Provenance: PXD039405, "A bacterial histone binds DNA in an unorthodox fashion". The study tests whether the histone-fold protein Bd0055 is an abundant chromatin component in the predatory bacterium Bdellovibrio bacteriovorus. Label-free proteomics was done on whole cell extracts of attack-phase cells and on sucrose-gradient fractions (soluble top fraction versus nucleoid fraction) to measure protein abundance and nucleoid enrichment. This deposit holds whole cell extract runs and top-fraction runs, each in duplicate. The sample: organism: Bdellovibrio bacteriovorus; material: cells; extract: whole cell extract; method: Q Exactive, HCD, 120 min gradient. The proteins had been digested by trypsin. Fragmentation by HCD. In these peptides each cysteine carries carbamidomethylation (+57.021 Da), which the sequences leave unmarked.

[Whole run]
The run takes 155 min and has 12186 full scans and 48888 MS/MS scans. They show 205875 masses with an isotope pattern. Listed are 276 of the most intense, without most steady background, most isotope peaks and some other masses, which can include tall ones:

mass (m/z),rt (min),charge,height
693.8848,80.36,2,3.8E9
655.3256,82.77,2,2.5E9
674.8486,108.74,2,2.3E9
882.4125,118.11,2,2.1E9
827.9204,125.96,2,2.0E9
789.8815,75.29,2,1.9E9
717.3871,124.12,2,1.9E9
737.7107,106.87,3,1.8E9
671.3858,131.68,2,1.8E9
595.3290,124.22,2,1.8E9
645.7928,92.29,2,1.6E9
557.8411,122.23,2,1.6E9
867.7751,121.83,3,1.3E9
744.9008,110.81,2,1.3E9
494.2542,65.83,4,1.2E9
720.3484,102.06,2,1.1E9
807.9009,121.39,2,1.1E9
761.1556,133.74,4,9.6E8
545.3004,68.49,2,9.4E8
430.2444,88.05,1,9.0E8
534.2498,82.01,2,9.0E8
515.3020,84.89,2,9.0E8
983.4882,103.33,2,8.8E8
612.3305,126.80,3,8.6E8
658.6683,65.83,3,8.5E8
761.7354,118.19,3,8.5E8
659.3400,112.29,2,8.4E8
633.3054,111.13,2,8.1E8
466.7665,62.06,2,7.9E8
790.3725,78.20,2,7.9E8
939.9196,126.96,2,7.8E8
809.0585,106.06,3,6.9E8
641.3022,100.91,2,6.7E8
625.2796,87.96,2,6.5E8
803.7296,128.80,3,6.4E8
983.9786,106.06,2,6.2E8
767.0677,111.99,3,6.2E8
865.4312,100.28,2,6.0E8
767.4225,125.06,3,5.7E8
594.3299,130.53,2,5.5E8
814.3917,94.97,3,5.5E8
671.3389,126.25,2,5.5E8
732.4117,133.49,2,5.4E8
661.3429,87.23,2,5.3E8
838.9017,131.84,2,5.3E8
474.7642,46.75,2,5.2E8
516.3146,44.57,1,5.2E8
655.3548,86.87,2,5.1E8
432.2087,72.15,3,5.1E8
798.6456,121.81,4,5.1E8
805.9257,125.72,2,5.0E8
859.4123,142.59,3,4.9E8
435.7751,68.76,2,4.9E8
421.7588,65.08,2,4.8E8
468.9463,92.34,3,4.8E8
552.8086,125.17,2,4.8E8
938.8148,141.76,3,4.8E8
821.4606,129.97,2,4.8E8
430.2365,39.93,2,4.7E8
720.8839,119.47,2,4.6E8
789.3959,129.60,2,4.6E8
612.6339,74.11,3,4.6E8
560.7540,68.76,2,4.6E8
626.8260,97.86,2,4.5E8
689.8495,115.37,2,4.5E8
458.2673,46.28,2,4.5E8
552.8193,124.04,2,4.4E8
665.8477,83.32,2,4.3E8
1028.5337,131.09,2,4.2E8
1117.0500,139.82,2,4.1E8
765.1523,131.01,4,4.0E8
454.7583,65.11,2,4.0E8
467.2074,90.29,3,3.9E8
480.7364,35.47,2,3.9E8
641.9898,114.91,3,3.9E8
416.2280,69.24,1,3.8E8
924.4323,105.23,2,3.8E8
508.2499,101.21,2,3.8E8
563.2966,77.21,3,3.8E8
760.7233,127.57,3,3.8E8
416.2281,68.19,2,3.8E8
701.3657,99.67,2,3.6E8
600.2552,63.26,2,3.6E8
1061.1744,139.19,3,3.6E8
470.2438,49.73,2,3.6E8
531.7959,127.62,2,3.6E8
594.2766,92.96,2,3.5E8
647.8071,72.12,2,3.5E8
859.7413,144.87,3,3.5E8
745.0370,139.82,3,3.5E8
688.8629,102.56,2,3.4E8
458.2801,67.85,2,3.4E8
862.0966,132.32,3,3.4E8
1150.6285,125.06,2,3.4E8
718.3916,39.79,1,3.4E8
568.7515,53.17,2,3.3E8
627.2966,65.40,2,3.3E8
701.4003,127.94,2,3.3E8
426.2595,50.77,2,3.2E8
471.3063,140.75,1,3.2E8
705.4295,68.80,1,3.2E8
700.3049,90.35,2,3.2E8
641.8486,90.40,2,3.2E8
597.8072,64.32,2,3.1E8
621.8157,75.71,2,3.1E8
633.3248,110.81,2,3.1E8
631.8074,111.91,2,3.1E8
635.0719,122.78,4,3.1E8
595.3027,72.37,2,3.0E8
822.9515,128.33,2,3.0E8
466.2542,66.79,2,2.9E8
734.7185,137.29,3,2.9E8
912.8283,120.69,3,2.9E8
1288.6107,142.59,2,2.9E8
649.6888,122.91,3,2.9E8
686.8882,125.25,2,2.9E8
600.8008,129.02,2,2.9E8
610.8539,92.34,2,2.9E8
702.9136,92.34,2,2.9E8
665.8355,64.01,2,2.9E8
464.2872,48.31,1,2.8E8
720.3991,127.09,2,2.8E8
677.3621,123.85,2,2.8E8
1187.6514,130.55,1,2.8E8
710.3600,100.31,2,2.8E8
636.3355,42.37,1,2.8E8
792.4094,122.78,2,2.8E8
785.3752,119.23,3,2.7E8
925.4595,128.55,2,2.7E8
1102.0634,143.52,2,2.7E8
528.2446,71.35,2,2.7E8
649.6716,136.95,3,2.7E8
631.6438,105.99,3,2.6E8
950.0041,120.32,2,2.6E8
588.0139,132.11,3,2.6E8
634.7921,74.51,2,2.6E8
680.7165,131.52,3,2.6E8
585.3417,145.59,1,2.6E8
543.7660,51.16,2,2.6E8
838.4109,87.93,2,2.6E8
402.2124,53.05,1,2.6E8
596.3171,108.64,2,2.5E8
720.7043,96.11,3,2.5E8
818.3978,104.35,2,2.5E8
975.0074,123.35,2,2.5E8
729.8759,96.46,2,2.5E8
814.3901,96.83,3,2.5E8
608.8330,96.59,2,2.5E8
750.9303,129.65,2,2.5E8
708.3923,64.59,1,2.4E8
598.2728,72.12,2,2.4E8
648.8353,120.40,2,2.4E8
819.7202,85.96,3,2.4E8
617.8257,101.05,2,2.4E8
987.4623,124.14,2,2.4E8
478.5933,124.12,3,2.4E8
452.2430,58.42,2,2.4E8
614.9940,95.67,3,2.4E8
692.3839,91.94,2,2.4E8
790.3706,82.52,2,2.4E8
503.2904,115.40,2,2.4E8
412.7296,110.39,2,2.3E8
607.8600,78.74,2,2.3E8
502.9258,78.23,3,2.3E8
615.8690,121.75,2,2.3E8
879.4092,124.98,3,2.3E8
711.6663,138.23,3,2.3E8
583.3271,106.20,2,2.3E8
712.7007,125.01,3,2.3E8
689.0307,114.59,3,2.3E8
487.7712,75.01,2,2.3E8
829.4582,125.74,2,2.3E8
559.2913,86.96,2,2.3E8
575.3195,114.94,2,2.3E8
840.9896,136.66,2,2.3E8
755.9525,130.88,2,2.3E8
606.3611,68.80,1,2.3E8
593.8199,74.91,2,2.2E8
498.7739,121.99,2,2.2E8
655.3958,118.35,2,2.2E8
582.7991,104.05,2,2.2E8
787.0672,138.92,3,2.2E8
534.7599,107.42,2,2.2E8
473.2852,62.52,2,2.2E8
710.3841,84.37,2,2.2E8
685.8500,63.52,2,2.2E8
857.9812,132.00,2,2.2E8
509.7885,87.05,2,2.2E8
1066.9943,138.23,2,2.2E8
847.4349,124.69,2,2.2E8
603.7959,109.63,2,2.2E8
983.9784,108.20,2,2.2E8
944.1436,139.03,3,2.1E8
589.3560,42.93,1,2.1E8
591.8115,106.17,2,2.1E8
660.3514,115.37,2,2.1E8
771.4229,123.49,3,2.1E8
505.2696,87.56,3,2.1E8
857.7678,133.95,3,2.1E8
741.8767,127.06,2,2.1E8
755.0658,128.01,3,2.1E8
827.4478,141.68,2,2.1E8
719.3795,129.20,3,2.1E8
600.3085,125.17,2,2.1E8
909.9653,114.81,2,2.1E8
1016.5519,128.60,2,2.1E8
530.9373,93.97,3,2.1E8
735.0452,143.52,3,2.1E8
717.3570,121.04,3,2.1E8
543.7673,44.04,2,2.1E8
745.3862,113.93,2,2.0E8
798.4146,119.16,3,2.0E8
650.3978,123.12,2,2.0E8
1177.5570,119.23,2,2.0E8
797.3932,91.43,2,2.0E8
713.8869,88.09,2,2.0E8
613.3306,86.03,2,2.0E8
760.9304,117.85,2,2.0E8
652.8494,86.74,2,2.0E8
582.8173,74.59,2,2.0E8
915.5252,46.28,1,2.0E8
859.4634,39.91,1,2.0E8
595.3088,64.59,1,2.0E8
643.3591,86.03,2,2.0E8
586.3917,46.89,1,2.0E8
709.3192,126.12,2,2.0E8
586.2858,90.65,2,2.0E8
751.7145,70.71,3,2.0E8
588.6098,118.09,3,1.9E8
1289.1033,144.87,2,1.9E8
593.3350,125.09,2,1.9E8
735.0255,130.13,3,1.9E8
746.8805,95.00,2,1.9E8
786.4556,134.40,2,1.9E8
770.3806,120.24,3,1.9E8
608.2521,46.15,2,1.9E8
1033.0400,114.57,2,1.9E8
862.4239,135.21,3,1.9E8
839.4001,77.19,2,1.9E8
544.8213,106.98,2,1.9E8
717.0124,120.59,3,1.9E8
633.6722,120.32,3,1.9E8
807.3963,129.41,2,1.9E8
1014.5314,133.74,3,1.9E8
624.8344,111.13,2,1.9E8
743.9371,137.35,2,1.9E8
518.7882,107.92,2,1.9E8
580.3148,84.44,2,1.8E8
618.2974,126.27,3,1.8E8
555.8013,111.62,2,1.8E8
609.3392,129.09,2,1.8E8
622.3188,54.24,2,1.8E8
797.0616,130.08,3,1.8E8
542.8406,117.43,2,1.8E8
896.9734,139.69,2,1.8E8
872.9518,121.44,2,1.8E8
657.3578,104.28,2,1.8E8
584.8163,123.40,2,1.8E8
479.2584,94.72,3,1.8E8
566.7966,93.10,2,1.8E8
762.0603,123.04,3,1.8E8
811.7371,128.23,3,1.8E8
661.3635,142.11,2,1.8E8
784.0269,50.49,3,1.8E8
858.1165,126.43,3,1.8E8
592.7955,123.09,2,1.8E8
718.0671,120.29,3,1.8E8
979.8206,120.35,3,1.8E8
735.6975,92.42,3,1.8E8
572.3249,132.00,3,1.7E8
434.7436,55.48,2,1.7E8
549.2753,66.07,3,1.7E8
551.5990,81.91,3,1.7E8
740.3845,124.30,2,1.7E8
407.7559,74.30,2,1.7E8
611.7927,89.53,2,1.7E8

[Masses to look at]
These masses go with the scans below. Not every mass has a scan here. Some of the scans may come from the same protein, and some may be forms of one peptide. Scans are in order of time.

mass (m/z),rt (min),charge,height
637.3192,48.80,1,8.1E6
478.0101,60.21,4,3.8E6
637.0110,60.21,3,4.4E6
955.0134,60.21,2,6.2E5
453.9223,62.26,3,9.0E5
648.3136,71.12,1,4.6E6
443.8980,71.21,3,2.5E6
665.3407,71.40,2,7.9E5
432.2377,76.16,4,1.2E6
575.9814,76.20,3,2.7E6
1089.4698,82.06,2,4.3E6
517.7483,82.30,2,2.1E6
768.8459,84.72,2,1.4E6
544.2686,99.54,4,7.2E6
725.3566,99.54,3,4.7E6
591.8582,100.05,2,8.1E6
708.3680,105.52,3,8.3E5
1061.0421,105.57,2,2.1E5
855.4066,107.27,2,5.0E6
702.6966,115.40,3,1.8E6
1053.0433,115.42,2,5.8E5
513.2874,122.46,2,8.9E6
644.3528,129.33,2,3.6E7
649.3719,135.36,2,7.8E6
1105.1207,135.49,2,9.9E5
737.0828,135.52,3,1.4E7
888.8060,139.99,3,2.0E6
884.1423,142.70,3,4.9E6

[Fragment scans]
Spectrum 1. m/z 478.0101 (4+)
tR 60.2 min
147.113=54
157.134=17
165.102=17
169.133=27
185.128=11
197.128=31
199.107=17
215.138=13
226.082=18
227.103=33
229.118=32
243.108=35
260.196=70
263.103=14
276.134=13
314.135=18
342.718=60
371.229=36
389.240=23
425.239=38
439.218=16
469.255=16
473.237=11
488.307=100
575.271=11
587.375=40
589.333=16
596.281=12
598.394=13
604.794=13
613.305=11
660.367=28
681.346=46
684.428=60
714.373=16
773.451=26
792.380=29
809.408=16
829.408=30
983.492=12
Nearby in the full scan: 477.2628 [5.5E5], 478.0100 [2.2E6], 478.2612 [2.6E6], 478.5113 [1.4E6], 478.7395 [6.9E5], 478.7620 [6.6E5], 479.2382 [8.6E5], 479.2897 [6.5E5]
Ion assignments:
y1	147.113
int(PV-CO)	169.133
int(PV)	197.128
int(PE-CO)	199.107
b2-NH3	226.082
int(PE)	227.103
int(VE)	229.118
b2	243.108
y2	260.196
int(PES)	314.135
y6++	342.718
y3-H2O	371.229
y3	389.240
int(PVVE)	425.239
y4	488.307
y5	587.375
b11++	613.305
y6	684.428
Rank 1: NQVAHYKPESAPVVEIK
How sure: high
Protein: diguanylate cyclase (pleD, Q6MQU2)

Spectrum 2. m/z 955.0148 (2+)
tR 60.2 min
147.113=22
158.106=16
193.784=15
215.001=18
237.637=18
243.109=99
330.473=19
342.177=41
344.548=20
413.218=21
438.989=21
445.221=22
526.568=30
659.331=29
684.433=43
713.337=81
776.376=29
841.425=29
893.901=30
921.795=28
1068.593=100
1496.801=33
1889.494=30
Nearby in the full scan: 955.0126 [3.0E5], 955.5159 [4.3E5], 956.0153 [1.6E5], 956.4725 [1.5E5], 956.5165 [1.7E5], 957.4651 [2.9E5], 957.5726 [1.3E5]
The same neutral mass as scan 1, at another charge and at about the same time. The peaks in common include that scan's b2, y1 and y6.
Ion assignments:
y1	147.113
b2	243.109
b3	342.177
b4	413.218
y6	684.433
b6	713.337
b7	841.425
y10	1068.593
y13	1496.801
Rank 1: NQVAHYKPESAPVVEIK
How sure: high
Protein: diguanylate cyclase (pleD, Q6MQU2)

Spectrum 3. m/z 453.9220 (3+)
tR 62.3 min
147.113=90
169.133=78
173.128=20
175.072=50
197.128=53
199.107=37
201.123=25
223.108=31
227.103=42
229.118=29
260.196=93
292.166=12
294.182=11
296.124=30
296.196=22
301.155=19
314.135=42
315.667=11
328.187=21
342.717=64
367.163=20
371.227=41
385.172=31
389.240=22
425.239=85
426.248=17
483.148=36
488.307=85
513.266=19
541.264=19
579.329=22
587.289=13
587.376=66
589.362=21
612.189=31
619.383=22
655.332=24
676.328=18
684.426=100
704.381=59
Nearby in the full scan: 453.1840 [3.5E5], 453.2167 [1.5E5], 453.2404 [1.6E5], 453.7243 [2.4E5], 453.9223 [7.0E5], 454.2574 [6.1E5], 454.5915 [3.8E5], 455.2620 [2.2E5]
Compared with scan 1, this peptide measures about 549.27 Da lighter. The peaks in common include that scan's y1, y2, y3, y4, y5, y6 and y6++.
Ion assignments:
y1	147.113
y2	260.196
b2	292.166
int(PES-H2O)	296.124
int(PVV)	296.196
int(PES)	314.135
int(VVE)	328.187
y6++	342.717
y3-H2O	371.227
int(PESA)	385.172
y3	389.240
int(PVVE)	425.239
y4	488.307
y5	587.376
b6	676.328
y6	684.426
Rank 1: YKPESAPVVEIK
How sure: very high
Protein: diguanylate cyclase (pleD, Q6MQU2)

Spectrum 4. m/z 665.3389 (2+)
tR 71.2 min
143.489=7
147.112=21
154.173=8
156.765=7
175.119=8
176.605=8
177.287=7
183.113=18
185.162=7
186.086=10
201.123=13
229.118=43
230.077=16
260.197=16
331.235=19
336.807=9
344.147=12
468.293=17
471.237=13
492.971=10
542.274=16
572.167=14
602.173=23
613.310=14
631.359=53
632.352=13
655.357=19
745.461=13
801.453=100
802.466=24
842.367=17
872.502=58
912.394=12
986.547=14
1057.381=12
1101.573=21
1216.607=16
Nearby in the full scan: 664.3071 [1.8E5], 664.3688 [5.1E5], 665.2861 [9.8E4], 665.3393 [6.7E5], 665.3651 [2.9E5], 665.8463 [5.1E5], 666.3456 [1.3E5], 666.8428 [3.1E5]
Ion assignments:
y1	147.112
a2	201.123
b2	229.118
int(DN)	230.077
y2	260.197
y3	331.235
b3	344.147
y4	468.293
int(GLYH)	471.237
y5	631.359
y7	801.453
y8	872.502
y9	986.547
y10	1101.573
y11	1216.607
Rank 1: LDDNAGLYHALK
How sure: high
Protein: Deoxyribodipyrimidine photolyase-class I (phr, Q6ML17)

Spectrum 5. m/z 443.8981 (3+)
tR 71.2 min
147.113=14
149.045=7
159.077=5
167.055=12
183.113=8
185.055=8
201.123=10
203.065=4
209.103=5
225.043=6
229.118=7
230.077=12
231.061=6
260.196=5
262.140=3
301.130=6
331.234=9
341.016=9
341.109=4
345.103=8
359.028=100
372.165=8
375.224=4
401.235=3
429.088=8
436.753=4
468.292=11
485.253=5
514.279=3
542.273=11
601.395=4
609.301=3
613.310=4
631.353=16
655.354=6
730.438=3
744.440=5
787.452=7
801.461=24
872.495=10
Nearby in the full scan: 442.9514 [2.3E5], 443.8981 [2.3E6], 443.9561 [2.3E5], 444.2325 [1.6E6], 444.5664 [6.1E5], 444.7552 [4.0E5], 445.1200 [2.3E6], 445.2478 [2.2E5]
Same neutral mass as scan 4, at another charge and at about the same time. Recurring here: scan 4's b2, y1, y2, y3, y4, y5, y7 and y8.
Ion assignments:
y1	147.113
a2	201.123
b2	229.118
y2	260.196
y3	331.234
int(DDN)	345.103
int(YHA)	372.165
y7++	401.235
y8++	436.753
y4	468.292
int(LYHA)	485.253
y5	631.353
y6	744.440
y7	801.461
y8	872.495
Rank 1: LDDNAGLYHALK
How sure: very high
Protein: Deoxyribodipyrimidine photolyase-class I (phr, Q6ML17)
Probably co-isolated: TGELILDK, charge 2, m/z 444.76; its peaks: b2 159.077, y2 262.140, y3 375.224, y5 601.395, y6 730.438, y7 787.452

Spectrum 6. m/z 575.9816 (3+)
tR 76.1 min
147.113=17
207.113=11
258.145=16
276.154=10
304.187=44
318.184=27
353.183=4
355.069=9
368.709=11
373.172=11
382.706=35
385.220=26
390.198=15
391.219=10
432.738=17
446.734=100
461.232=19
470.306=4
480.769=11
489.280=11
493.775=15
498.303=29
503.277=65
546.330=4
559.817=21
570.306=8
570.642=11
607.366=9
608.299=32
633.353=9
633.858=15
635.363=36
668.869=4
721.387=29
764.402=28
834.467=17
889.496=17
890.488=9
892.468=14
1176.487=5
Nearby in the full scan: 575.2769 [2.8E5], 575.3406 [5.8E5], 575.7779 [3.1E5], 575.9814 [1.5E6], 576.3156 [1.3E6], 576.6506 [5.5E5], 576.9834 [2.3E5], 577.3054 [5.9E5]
Ion assignments:
y1	147.113
y2-H2O	258.145
y2	276.154
b5++	318.184
y3-NH3	373.172
b6++	382.706
b3	385.220
y3	390.198
b7++	446.734
y4	461.232
a4	470.306
b4	498.303
b8++	503.277
b9++	559.817
parent-NH3+++	570.306
parent-NH3+++ M+1	570.642
a5	607.366
y5	608.299
b10++	633.353
b5	635.363
b11++	668.869
y6	721.387
b6	764.402
y7	834.467
b7	892.468
Rank 1: IRDLHEQLLFANEK
How sure: very high
Protein: diguanylate cyclase (pleD, Q6MQU2)

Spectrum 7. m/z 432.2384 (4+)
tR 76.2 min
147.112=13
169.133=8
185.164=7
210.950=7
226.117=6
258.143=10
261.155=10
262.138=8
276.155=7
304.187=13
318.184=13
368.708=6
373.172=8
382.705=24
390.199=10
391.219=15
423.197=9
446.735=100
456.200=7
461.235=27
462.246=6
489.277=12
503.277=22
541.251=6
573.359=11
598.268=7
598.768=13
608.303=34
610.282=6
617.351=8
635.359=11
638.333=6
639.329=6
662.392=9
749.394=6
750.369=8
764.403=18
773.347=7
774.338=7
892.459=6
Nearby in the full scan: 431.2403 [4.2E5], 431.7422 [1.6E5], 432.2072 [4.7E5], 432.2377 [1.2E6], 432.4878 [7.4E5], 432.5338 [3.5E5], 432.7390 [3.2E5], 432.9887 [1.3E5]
Same neutral mass as scan 6, at another charge and at about the same time. Shared peaks include scan 6's b7, b7++, b8++, y1, y2, y3, y4 and y5.
Ion assignments:
y1	147.112
y2-H2O	258.143
y2	276.155
b5++	318.184
y3-NH3	373.172
b6++	382.705
y3	390.199
b7++	446.735
y4	461.235
b8++	503.277
y5	608.303
b5-H2O	617.351
b5	635.359
b6	764.403
b7	892.459
Rank 1: IRDLHEQLLFANEK
How sure: very high
Protein: diguanylate cyclase (pleD, Q6MQU2)

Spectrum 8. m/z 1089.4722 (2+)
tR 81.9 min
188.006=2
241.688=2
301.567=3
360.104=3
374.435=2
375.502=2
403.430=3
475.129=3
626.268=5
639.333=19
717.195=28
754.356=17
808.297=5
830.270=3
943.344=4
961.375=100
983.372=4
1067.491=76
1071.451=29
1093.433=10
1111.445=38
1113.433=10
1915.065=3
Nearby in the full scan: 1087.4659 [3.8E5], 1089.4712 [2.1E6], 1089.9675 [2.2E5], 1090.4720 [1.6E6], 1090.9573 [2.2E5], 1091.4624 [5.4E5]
Ion assignments: -
Rank 1: no reliable match

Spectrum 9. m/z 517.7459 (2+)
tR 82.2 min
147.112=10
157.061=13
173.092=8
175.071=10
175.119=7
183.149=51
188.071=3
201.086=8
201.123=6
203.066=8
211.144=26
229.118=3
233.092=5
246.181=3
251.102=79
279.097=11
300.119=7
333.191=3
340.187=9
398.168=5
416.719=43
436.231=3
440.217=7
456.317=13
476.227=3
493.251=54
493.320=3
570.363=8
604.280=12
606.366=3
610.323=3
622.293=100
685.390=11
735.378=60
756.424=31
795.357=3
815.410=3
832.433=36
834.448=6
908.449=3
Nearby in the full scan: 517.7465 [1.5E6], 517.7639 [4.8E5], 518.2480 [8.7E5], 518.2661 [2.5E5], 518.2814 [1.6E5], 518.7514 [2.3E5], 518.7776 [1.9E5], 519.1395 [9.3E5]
Ion assignments:
a2	175.071
y1	175.119
int(PL-CO)	183.149
b2	203.066
int(PL)	211.144
b3	300.119
int(PLE)	340.187
y7++	416.719
y3	436.231
y4-NH3	476.227
y4	493.251
y5-H2O	604.280
y5	622.293
y6	735.378
y7-NH3	815.410
y7	832.433
Rank 1: SDPLEGFNR
How sure: high
Protein: Intermembrane phospholipid transport system lipoprotein MlaA (mlaA, P76506, Escherichia coli)
Probably co-isolated: DYADNPLVK, charge 2, m/z 517.76; its peaks: y1 147.112, y2 246.181, b2 279.097, y4 456.317, y5 570.363, y6 685.390, y7 756.424

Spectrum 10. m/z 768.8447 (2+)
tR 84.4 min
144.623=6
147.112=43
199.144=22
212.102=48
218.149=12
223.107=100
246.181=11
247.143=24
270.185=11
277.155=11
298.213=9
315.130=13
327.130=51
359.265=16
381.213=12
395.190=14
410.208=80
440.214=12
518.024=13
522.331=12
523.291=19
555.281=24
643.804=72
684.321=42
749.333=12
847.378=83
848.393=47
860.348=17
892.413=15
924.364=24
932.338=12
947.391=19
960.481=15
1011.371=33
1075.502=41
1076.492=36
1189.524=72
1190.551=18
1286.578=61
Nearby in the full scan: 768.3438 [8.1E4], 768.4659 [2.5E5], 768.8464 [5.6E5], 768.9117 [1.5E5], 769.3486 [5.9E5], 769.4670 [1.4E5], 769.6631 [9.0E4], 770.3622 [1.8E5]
Ion assignments:
y1	147.112
int(PN)	212.102
y2	218.149
a2	223.107
int(LY)	277.155
int(PND)	327.130
y3	381.213
int(PNDL)	440.214
y5	555.281
y11++	643.804
y6	684.321
y7	847.378
y8	960.481
y9	1075.502
y10	1189.524
y11	1286.578
Rank 1: SYPNDLYESSYAK
How sure: very high
Protein: Deoxyribodipyrimidine photolyase-class I (phr, Q6ML17)

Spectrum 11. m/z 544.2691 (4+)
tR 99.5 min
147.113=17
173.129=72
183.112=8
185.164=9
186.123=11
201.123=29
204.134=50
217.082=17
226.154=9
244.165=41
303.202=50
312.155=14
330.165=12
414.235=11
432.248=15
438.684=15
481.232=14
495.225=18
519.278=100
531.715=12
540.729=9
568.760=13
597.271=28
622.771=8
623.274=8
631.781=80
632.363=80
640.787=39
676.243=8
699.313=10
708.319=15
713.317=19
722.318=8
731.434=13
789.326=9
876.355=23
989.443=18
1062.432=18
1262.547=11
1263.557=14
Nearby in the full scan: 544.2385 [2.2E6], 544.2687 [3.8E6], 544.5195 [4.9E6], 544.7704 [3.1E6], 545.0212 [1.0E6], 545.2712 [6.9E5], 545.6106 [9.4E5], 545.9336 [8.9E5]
Ion assignments:
y1	147.113
a2	173.129
b2-H2O	183.112
y2-H2O	186.123
b2	201.123
y2	204.134
int(SE)	217.082
y3	303.202
int(LSE-H2O)	312.155
int(LSE)	330.165
y4-H2O	414.235
y4	432.248
b8++	438.684
b9++	495.225
y5	519.278
b10++	568.760
b11++	597.271
b12-H2O++	631.781
y6	632.363
b12++	640.787
b13-H2O++	713.317
b13++	722.318
y7	731.434
b8	876.355
b9	989.443
b12-H2O	1262.547
b12-H2O M+1	1263.557
Rank 1: TVNDGHDHLFGSYVLSEVGK
How sure: very high
Protein: diguanylate cyclase (pleD, Q6MQU2)

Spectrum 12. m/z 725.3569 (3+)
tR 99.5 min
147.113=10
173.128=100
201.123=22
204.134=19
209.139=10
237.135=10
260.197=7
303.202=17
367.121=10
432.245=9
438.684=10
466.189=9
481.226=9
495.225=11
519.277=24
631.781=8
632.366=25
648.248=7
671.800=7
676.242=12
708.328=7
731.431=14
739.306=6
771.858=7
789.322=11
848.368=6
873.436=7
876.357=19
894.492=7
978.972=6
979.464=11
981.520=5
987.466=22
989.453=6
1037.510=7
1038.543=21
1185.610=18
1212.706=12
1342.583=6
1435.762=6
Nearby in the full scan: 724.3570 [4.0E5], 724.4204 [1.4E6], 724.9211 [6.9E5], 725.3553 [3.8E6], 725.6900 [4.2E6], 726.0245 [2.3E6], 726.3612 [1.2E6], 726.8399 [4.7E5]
The same neutral mass as scan 11, at another charge and at about the same time. Shared peaks include that scan's b9++, y1, y2, y3, y4, y5, y6 and y7.
Ion assignments:
y1	147.113
a2	173.128
b2	201.123
y2	204.134
y3	303.202
y4	432.245
b8++	438.684
b9++	495.225
y5	519.277
b12-H2O++	631.781
y6	632.366
y7	731.431
b7	739.306
b14++	771.858
a8	848.368
b8	876.357
y8	894.492
y18-NH3++	978.972
y9	981.520
y18++	987.466
b9	989.453
y10	1038.543
y11	1185.610
y13	1435.762
Rank 1: TVNDGHDHLFGSYVLSEVGK
How sure: very high
Protein: diguanylate cyclase (pleD, Q6MQU2)

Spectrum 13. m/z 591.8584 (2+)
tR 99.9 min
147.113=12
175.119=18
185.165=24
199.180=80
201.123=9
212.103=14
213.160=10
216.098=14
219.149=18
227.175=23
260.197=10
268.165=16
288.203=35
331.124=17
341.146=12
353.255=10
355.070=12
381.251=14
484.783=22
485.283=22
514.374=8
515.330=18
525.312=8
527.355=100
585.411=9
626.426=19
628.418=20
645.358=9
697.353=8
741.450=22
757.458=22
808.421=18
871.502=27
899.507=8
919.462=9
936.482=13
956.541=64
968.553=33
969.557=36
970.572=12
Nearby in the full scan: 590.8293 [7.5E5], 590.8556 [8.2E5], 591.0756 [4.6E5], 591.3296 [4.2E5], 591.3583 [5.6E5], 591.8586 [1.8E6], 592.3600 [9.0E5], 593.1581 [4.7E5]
Ion assignments:
y1	147.113
a2	199.180
b2	227.175
y2	260.197
int(PGL)	268.165
int(SQD)	331.124
int(PGLL)	381.251
y5	527.355
y6	626.426
y7	741.450
y9	956.541
Rank 1: IISQDVPGLLK
How sure: very high
Protein: GTP pyrophosphokinase (Bd1570, Q6MMQ6)

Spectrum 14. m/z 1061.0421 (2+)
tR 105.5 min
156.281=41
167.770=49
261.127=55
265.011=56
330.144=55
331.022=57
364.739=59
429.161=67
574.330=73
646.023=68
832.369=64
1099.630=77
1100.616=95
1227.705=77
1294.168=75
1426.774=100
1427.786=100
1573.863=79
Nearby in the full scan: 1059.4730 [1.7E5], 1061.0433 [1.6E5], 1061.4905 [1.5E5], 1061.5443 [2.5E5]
Ion assignments:
b2	261.127
b3-H2O	330.144
y5	574.330
y10	1099.630
y11	1227.705
y13	1426.774
y13 M+1	1427.786
y14	1573.863
Rank 1: LM[Oxidation]SEAFAQQGINIQSAQIR
How sure: high
Protein: GTP pyrophosphokinase (Bd1570, Q6MMQ6)

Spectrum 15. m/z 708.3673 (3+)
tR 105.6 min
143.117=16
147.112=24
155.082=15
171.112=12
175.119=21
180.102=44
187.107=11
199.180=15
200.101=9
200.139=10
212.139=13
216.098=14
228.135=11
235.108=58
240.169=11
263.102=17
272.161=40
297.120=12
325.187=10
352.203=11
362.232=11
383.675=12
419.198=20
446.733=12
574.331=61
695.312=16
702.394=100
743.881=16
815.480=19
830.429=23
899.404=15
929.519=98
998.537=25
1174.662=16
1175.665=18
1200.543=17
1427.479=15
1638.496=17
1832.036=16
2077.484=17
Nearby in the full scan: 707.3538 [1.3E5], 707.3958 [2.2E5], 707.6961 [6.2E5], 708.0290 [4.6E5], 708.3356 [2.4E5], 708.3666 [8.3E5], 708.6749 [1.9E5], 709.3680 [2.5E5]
Ion assignments:
y1	175.119
y5	574.331
b6	695.312
y6	702.394
y7	815.480
y8	929.519
Rank 1: LM[Oxidation]SEAFAQQGINIQSAQIR at M+2
How sure: high
Protein: GTP pyrophosphokinase (Bd1570, Q6MMQ6)

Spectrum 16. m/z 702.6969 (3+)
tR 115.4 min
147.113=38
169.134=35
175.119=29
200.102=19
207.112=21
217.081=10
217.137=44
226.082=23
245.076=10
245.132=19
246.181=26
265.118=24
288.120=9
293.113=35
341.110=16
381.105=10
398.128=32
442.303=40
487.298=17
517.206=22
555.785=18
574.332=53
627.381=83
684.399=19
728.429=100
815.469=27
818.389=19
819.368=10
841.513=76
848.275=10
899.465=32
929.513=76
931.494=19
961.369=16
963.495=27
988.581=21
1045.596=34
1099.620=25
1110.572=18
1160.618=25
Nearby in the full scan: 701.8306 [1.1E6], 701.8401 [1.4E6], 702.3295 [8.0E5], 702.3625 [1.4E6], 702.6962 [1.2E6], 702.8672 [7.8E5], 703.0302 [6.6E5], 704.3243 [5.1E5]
Ion assignments:
y1	175.119
a2	217.137
b2	245.132
int(SEA)	288.120
y4	487.298
y5	574.332
y7	815.469
y8	929.513
y10	1099.620
Rank 1: LMSEAFAQQGINIQSAQIR at M+1
How sure: moderate
Alternatives: LMSEAFAQQ[Deamidated]GINIQSAQIR - very low; LMSEAFAQ[Deamidated]QGINIQSAQIR - very low
The 1 Da shift has two readings: isotope or deamidation.
Protein: GTP pyrophosphokinase (Bd1570, Q6MMQ6)

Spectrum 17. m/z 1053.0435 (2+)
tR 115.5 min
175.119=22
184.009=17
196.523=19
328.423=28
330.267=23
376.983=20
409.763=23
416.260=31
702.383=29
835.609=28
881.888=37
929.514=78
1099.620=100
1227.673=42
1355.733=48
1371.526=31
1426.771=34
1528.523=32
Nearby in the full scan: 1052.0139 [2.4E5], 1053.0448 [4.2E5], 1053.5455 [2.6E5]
Ion assignments:
y1	175.119
y3	416.260
y6	702.383
y8	929.514
y10	1099.620
y11	1227.673
y12	1355.733
y13	1426.771
Rank 1: LMSEAFAQQGINIQSAQIR
How sure: high
Protein: GTP pyrophosphokinase (Bd1570, Q6MMQ6)

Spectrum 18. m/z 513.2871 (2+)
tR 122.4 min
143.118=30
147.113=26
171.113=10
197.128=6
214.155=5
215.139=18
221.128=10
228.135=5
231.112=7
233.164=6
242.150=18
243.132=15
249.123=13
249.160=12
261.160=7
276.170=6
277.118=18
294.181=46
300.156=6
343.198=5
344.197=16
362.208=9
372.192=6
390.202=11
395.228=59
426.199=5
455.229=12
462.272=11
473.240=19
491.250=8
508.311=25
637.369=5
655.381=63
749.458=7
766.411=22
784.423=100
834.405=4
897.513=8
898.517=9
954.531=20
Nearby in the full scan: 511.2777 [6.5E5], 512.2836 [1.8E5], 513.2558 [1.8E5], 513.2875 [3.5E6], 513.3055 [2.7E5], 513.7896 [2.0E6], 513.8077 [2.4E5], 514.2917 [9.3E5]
Ion assignments:
int(GI-CO)	143.118
y1	147.113
int(GI)	171.113
int(LT-H2O)	197.128
a3	214.155
int(LT)	215.139
int(TF-CO)	221.128
int(TF-H2O)	231.112
int(FL-CO)	233.164
b3	242.150
int(IE)	243.132
int(TF)	249.123
int(FL)	261.160
y2-H2O	276.170
int(EF)	277.118
y2	294.181
int(GIE)	300.156
int(FLT-H2O)	344.197
int(FLT)	362.208
int(IEF-H2O)	372.192
int(IEF)	390.202
y3	395.228
int(EFLT)	491.250
y4	508.311
y5-H2O	637.369
y5	655.381
y6-H2O	766.411
y6	784.423
y7	897.513
y7 M+1	898.517
y8	954.531
Rank 1: AGIEFLTFK
How sure: very high
Protein: Deoxyribodipyrimidine photolyase-class I (phr, Q6ML17)

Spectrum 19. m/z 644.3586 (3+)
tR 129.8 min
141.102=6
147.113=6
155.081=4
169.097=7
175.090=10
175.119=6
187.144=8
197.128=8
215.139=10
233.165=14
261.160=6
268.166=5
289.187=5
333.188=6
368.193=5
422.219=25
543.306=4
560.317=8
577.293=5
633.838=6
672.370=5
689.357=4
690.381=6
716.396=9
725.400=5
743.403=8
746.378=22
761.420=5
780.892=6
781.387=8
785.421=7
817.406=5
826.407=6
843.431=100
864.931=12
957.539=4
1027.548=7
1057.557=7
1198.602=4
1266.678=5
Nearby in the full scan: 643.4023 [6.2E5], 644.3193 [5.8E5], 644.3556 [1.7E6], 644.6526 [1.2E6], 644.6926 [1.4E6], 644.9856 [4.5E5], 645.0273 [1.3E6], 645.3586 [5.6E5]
Ion assignments:
int(PG)	155.081
y1	175.119
a2	187.144
b2-H2O	197.128
b2	215.139
b3-H2O	268.166
y3	333.188
y8++	422.219
y5	560.317
b7-H2O	672.370
y6	689.357
b7	690.381
b8-H2O	743.403
y7	746.378
b8	761.420
y8-NH3	826.407
y8	843.431
b10-H2O	957.539
y10	1057.557
Rank 1: LTASLGFAITIPGENISAR
How sure: very high
Protein: diguanylate cyclase (pleD, Q6MQU2)

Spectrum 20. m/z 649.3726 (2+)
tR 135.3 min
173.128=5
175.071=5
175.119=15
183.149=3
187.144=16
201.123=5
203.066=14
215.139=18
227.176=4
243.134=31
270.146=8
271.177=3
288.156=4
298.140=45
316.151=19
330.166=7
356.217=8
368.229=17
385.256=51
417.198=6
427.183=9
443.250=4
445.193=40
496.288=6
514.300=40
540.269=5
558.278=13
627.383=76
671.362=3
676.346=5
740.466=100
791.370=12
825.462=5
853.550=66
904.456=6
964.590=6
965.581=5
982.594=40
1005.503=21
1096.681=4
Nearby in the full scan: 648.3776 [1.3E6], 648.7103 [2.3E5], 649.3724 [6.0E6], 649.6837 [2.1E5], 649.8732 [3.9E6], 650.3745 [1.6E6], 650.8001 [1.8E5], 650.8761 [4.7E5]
Ion assignments:
int(SL-CO)	173.128
a2	175.071
y1	175.119
int(SL)	201.123
b2	203.066
int(LE-CO)	215.139
int(IL)	227.176
int(LE)	243.134
y2-NH3	271.177
a3	288.156
b3-H2O	298.140
b3	316.151
int(SLE)	330.166
int(LEI)	356.217
y3-NH3	368.229
y3	385.256
a4	417.198
b4-H2O	427.183
int(SLEI)	443.250
b4	445.193
y4-H2O	496.288
y4	514.300
b5-H2O	540.269
b5	558.278
y5	627.383
b6	671.362
y6	740.466
y7	853.550
y8-H2O	964.590
y8	982.594
Rank 1: DSLEILLEPLR
How sure: very high
Protein: diguanylate cyclase (pleD, Q6MQU2)

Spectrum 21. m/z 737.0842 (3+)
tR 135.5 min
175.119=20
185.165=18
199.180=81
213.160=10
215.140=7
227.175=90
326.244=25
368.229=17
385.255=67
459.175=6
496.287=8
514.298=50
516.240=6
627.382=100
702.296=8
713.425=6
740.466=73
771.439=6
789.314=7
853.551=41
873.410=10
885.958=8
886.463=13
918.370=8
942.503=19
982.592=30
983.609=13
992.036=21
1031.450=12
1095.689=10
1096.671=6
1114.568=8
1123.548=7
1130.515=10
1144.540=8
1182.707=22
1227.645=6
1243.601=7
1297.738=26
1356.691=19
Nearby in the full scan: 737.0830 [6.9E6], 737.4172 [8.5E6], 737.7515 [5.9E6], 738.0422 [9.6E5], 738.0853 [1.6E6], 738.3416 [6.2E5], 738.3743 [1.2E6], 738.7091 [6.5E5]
Compared with scan 20, this peptide measures about 911.50 Da heavier. The peaks in common include scan 20's y1, y3, y4, y5, y6, y7 and y8. Moved by the same mass: scan 20's b2 to 1114.568 (b10 here), b3 to 1227.645 (b11 here), b4 to 1356.691 (b12 here).
Ion assignments:
y1	175.119
int(LV-CO)	185.165
a2	199.180
int(LV)	213.160
b2	227.175
b3	326.244
y3-NH3	368.229
y3	385.255
int(IDDD)	459.175
y4-H2O	496.287
y4	514.298
y5	627.382
y12++	713.425
y6	740.466
y7	853.551
y15++	885.958
y15++ M+1	886.463
y16++	942.503
y8	982.592
y17++	992.036
b10	1114.568
y10	1182.707
b11	1227.645
y11	1297.738
b12	1356.691
Rank 1: ILVIDDDKDSLEILLEPLR
How sure: very high
Protein: diguanylate cyclase (pleD, Q6MQU2)

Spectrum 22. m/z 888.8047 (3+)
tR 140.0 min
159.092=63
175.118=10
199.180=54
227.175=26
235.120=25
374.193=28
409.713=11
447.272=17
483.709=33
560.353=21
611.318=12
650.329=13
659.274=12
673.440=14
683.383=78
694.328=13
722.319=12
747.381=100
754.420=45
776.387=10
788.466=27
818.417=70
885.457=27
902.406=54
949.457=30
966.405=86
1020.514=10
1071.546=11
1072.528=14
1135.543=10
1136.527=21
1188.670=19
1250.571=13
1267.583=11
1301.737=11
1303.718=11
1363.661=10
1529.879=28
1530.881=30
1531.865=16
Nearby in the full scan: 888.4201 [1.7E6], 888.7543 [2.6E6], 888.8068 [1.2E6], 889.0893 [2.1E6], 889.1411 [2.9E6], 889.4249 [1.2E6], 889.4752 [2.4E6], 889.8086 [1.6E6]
Ion assignments:
imm W	159.092
y1	175.118
a2	199.180
b2	227.175
int(PH)	235.120
y7++	374.193
y8++	409.713
int(PHIV)	447.272
int(PHIVI)	560.353
b5-H2O	611.318
y6	650.329
int(PHIVIL)	673.440
y7-CH4SO	683.383
y7	747.381
y8-CH4SO	754.420
y8	818.417
y9-CH4SO	885.457
y9	949.457
y10	1135.543
b10	1188.670
y11	1250.571
y12	1363.661
b13	1529.879
b13 M+1	1530.881
Rank 1: LIESWIPHIVILDWMAPSM[Oxidation]AGLR
How sure: high
Protein: diguanylate cyclase (pleD, Q6MQU2)

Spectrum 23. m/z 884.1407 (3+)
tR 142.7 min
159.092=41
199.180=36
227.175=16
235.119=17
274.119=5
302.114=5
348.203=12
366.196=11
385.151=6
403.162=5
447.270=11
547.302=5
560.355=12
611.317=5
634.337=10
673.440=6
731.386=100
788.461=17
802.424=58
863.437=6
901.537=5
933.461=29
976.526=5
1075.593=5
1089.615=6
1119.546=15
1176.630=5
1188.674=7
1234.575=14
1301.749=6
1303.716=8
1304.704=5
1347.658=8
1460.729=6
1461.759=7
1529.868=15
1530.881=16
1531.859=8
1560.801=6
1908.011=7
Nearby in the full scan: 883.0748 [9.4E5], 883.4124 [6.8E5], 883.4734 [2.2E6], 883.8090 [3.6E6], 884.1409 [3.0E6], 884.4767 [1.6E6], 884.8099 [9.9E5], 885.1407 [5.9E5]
Ion assignments:
imm W	159.092
a2	199.180
b2	227.175
int(PH)	235.119
int(SW)	274.119
int(DW)	302.114
int(IPH)	348.203
y7++	366.196
int(ESW-H2O)	385.151
int(ESW)	403.162
int(PHIV)	447.270
y5	547.302
int(PHIVI)	560.355
b5-H2O	611.317
y6	634.337
int(PHIVIL)	673.440
y7	731.386
y8	802.424
y9	933.461
b8	976.526
b9	1089.615
y10	1119.546
b10	1188.674
y11	1234.575
b11	1301.749
y12	1347.658
y13	1460.729
b13	1529.868
b13 M+1	1530.881
Rank 1: LIESWIPHIVILDWMAPSMAGLR at M+2
How sure: very high
Protein: diguanylate cyclase (pleD, Q6MQU2)

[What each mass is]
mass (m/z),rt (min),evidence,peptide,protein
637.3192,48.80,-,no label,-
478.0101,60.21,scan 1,NQVAHYKPESAPVVEIK,pleD
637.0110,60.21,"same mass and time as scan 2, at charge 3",NQVAHYKPESAPVVEIK,pleD
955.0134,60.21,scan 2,NQVAHYKPESAPVVEIK,pleD
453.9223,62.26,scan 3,YKPESAPVVEIK,pleD
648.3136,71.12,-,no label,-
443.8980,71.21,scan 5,LDDNAGLYHALK,phr
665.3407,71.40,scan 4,LDDNAGLYHALK,phr
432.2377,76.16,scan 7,IRDLHEQLLFANEK,pleD
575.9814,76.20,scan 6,IRDLHEQLLFANEK,pleD
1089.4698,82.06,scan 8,no label,-
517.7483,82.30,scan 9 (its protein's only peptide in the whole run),SDPLEGFNR,mlaA (rests on one peptide)
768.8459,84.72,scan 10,SYPNDLYESSYAK,phr
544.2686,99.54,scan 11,TVNDGHDHLFGSYVLSEVGK,pleD
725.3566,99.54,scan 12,TVNDGHDHLFGSYVLSEVGK,pleD
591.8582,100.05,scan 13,IISQDVPGLLK,GTP pyrophosphokinase (Q6MMQ6)
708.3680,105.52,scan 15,LM[Oxidation]SEAFAQQGINIQSAQIR at M+2,GTP pyrophosphokinase (Q6MMQ6)
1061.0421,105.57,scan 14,LM[Oxidation]SEAFAQQGINIQSAQIR,GTP pyrophosphokinase (Q6MMQ6)
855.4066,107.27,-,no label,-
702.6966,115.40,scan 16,LMSEAFAQQGINIQSAQIR at M+1 (uncertain),GTP pyrophosphokinase (Q6MMQ6)
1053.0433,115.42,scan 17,LMSEAFAQQGINIQSAQIR,GTP pyrophosphokinase (Q6MMQ6)
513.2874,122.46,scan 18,AGIEFLTFK,phr
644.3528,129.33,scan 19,LTASLGFAITIPGENISAR,pleD
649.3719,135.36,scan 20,DSLEILLEPLR,pleD
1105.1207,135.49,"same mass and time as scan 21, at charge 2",ILVIDDDKDSLEILLEPLR,pleD
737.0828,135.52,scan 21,ILVIDDDKDSLEILLEPLR,pleD
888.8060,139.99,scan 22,LIESWIPHIVILDWMAPSM[Oxidation]AGLR,pleD
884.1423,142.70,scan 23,LIESWIPHIVILDWMAPSMAGLR at M+2,pleD

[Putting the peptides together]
- Scans 1, 2, 3, 6, 7, 11, 12, 19, 20, 21, 22 and 23: 8 peptides of diguanylate cyclase (pleD, Q6MQU2). These scans cover residues 26-44, 62-84, 141-154, 203-222, 279-297 and 316-332 of its 343 residues.
- Scans 4, 5, 10 and 18: 3 peptides of Deoxyribodipyrimidine photolyase-class I (phr, Q6ML17). These scans cover residues 15-26, 121-129 and 168-180 of its 435 residues.
- Scans 13, 14, 15, 16 and 17: 2 peptides of GTP pyrophosphokinase (Bd1570, Q6MMQ6). These scans cover residues 667-696 of its 738 residues.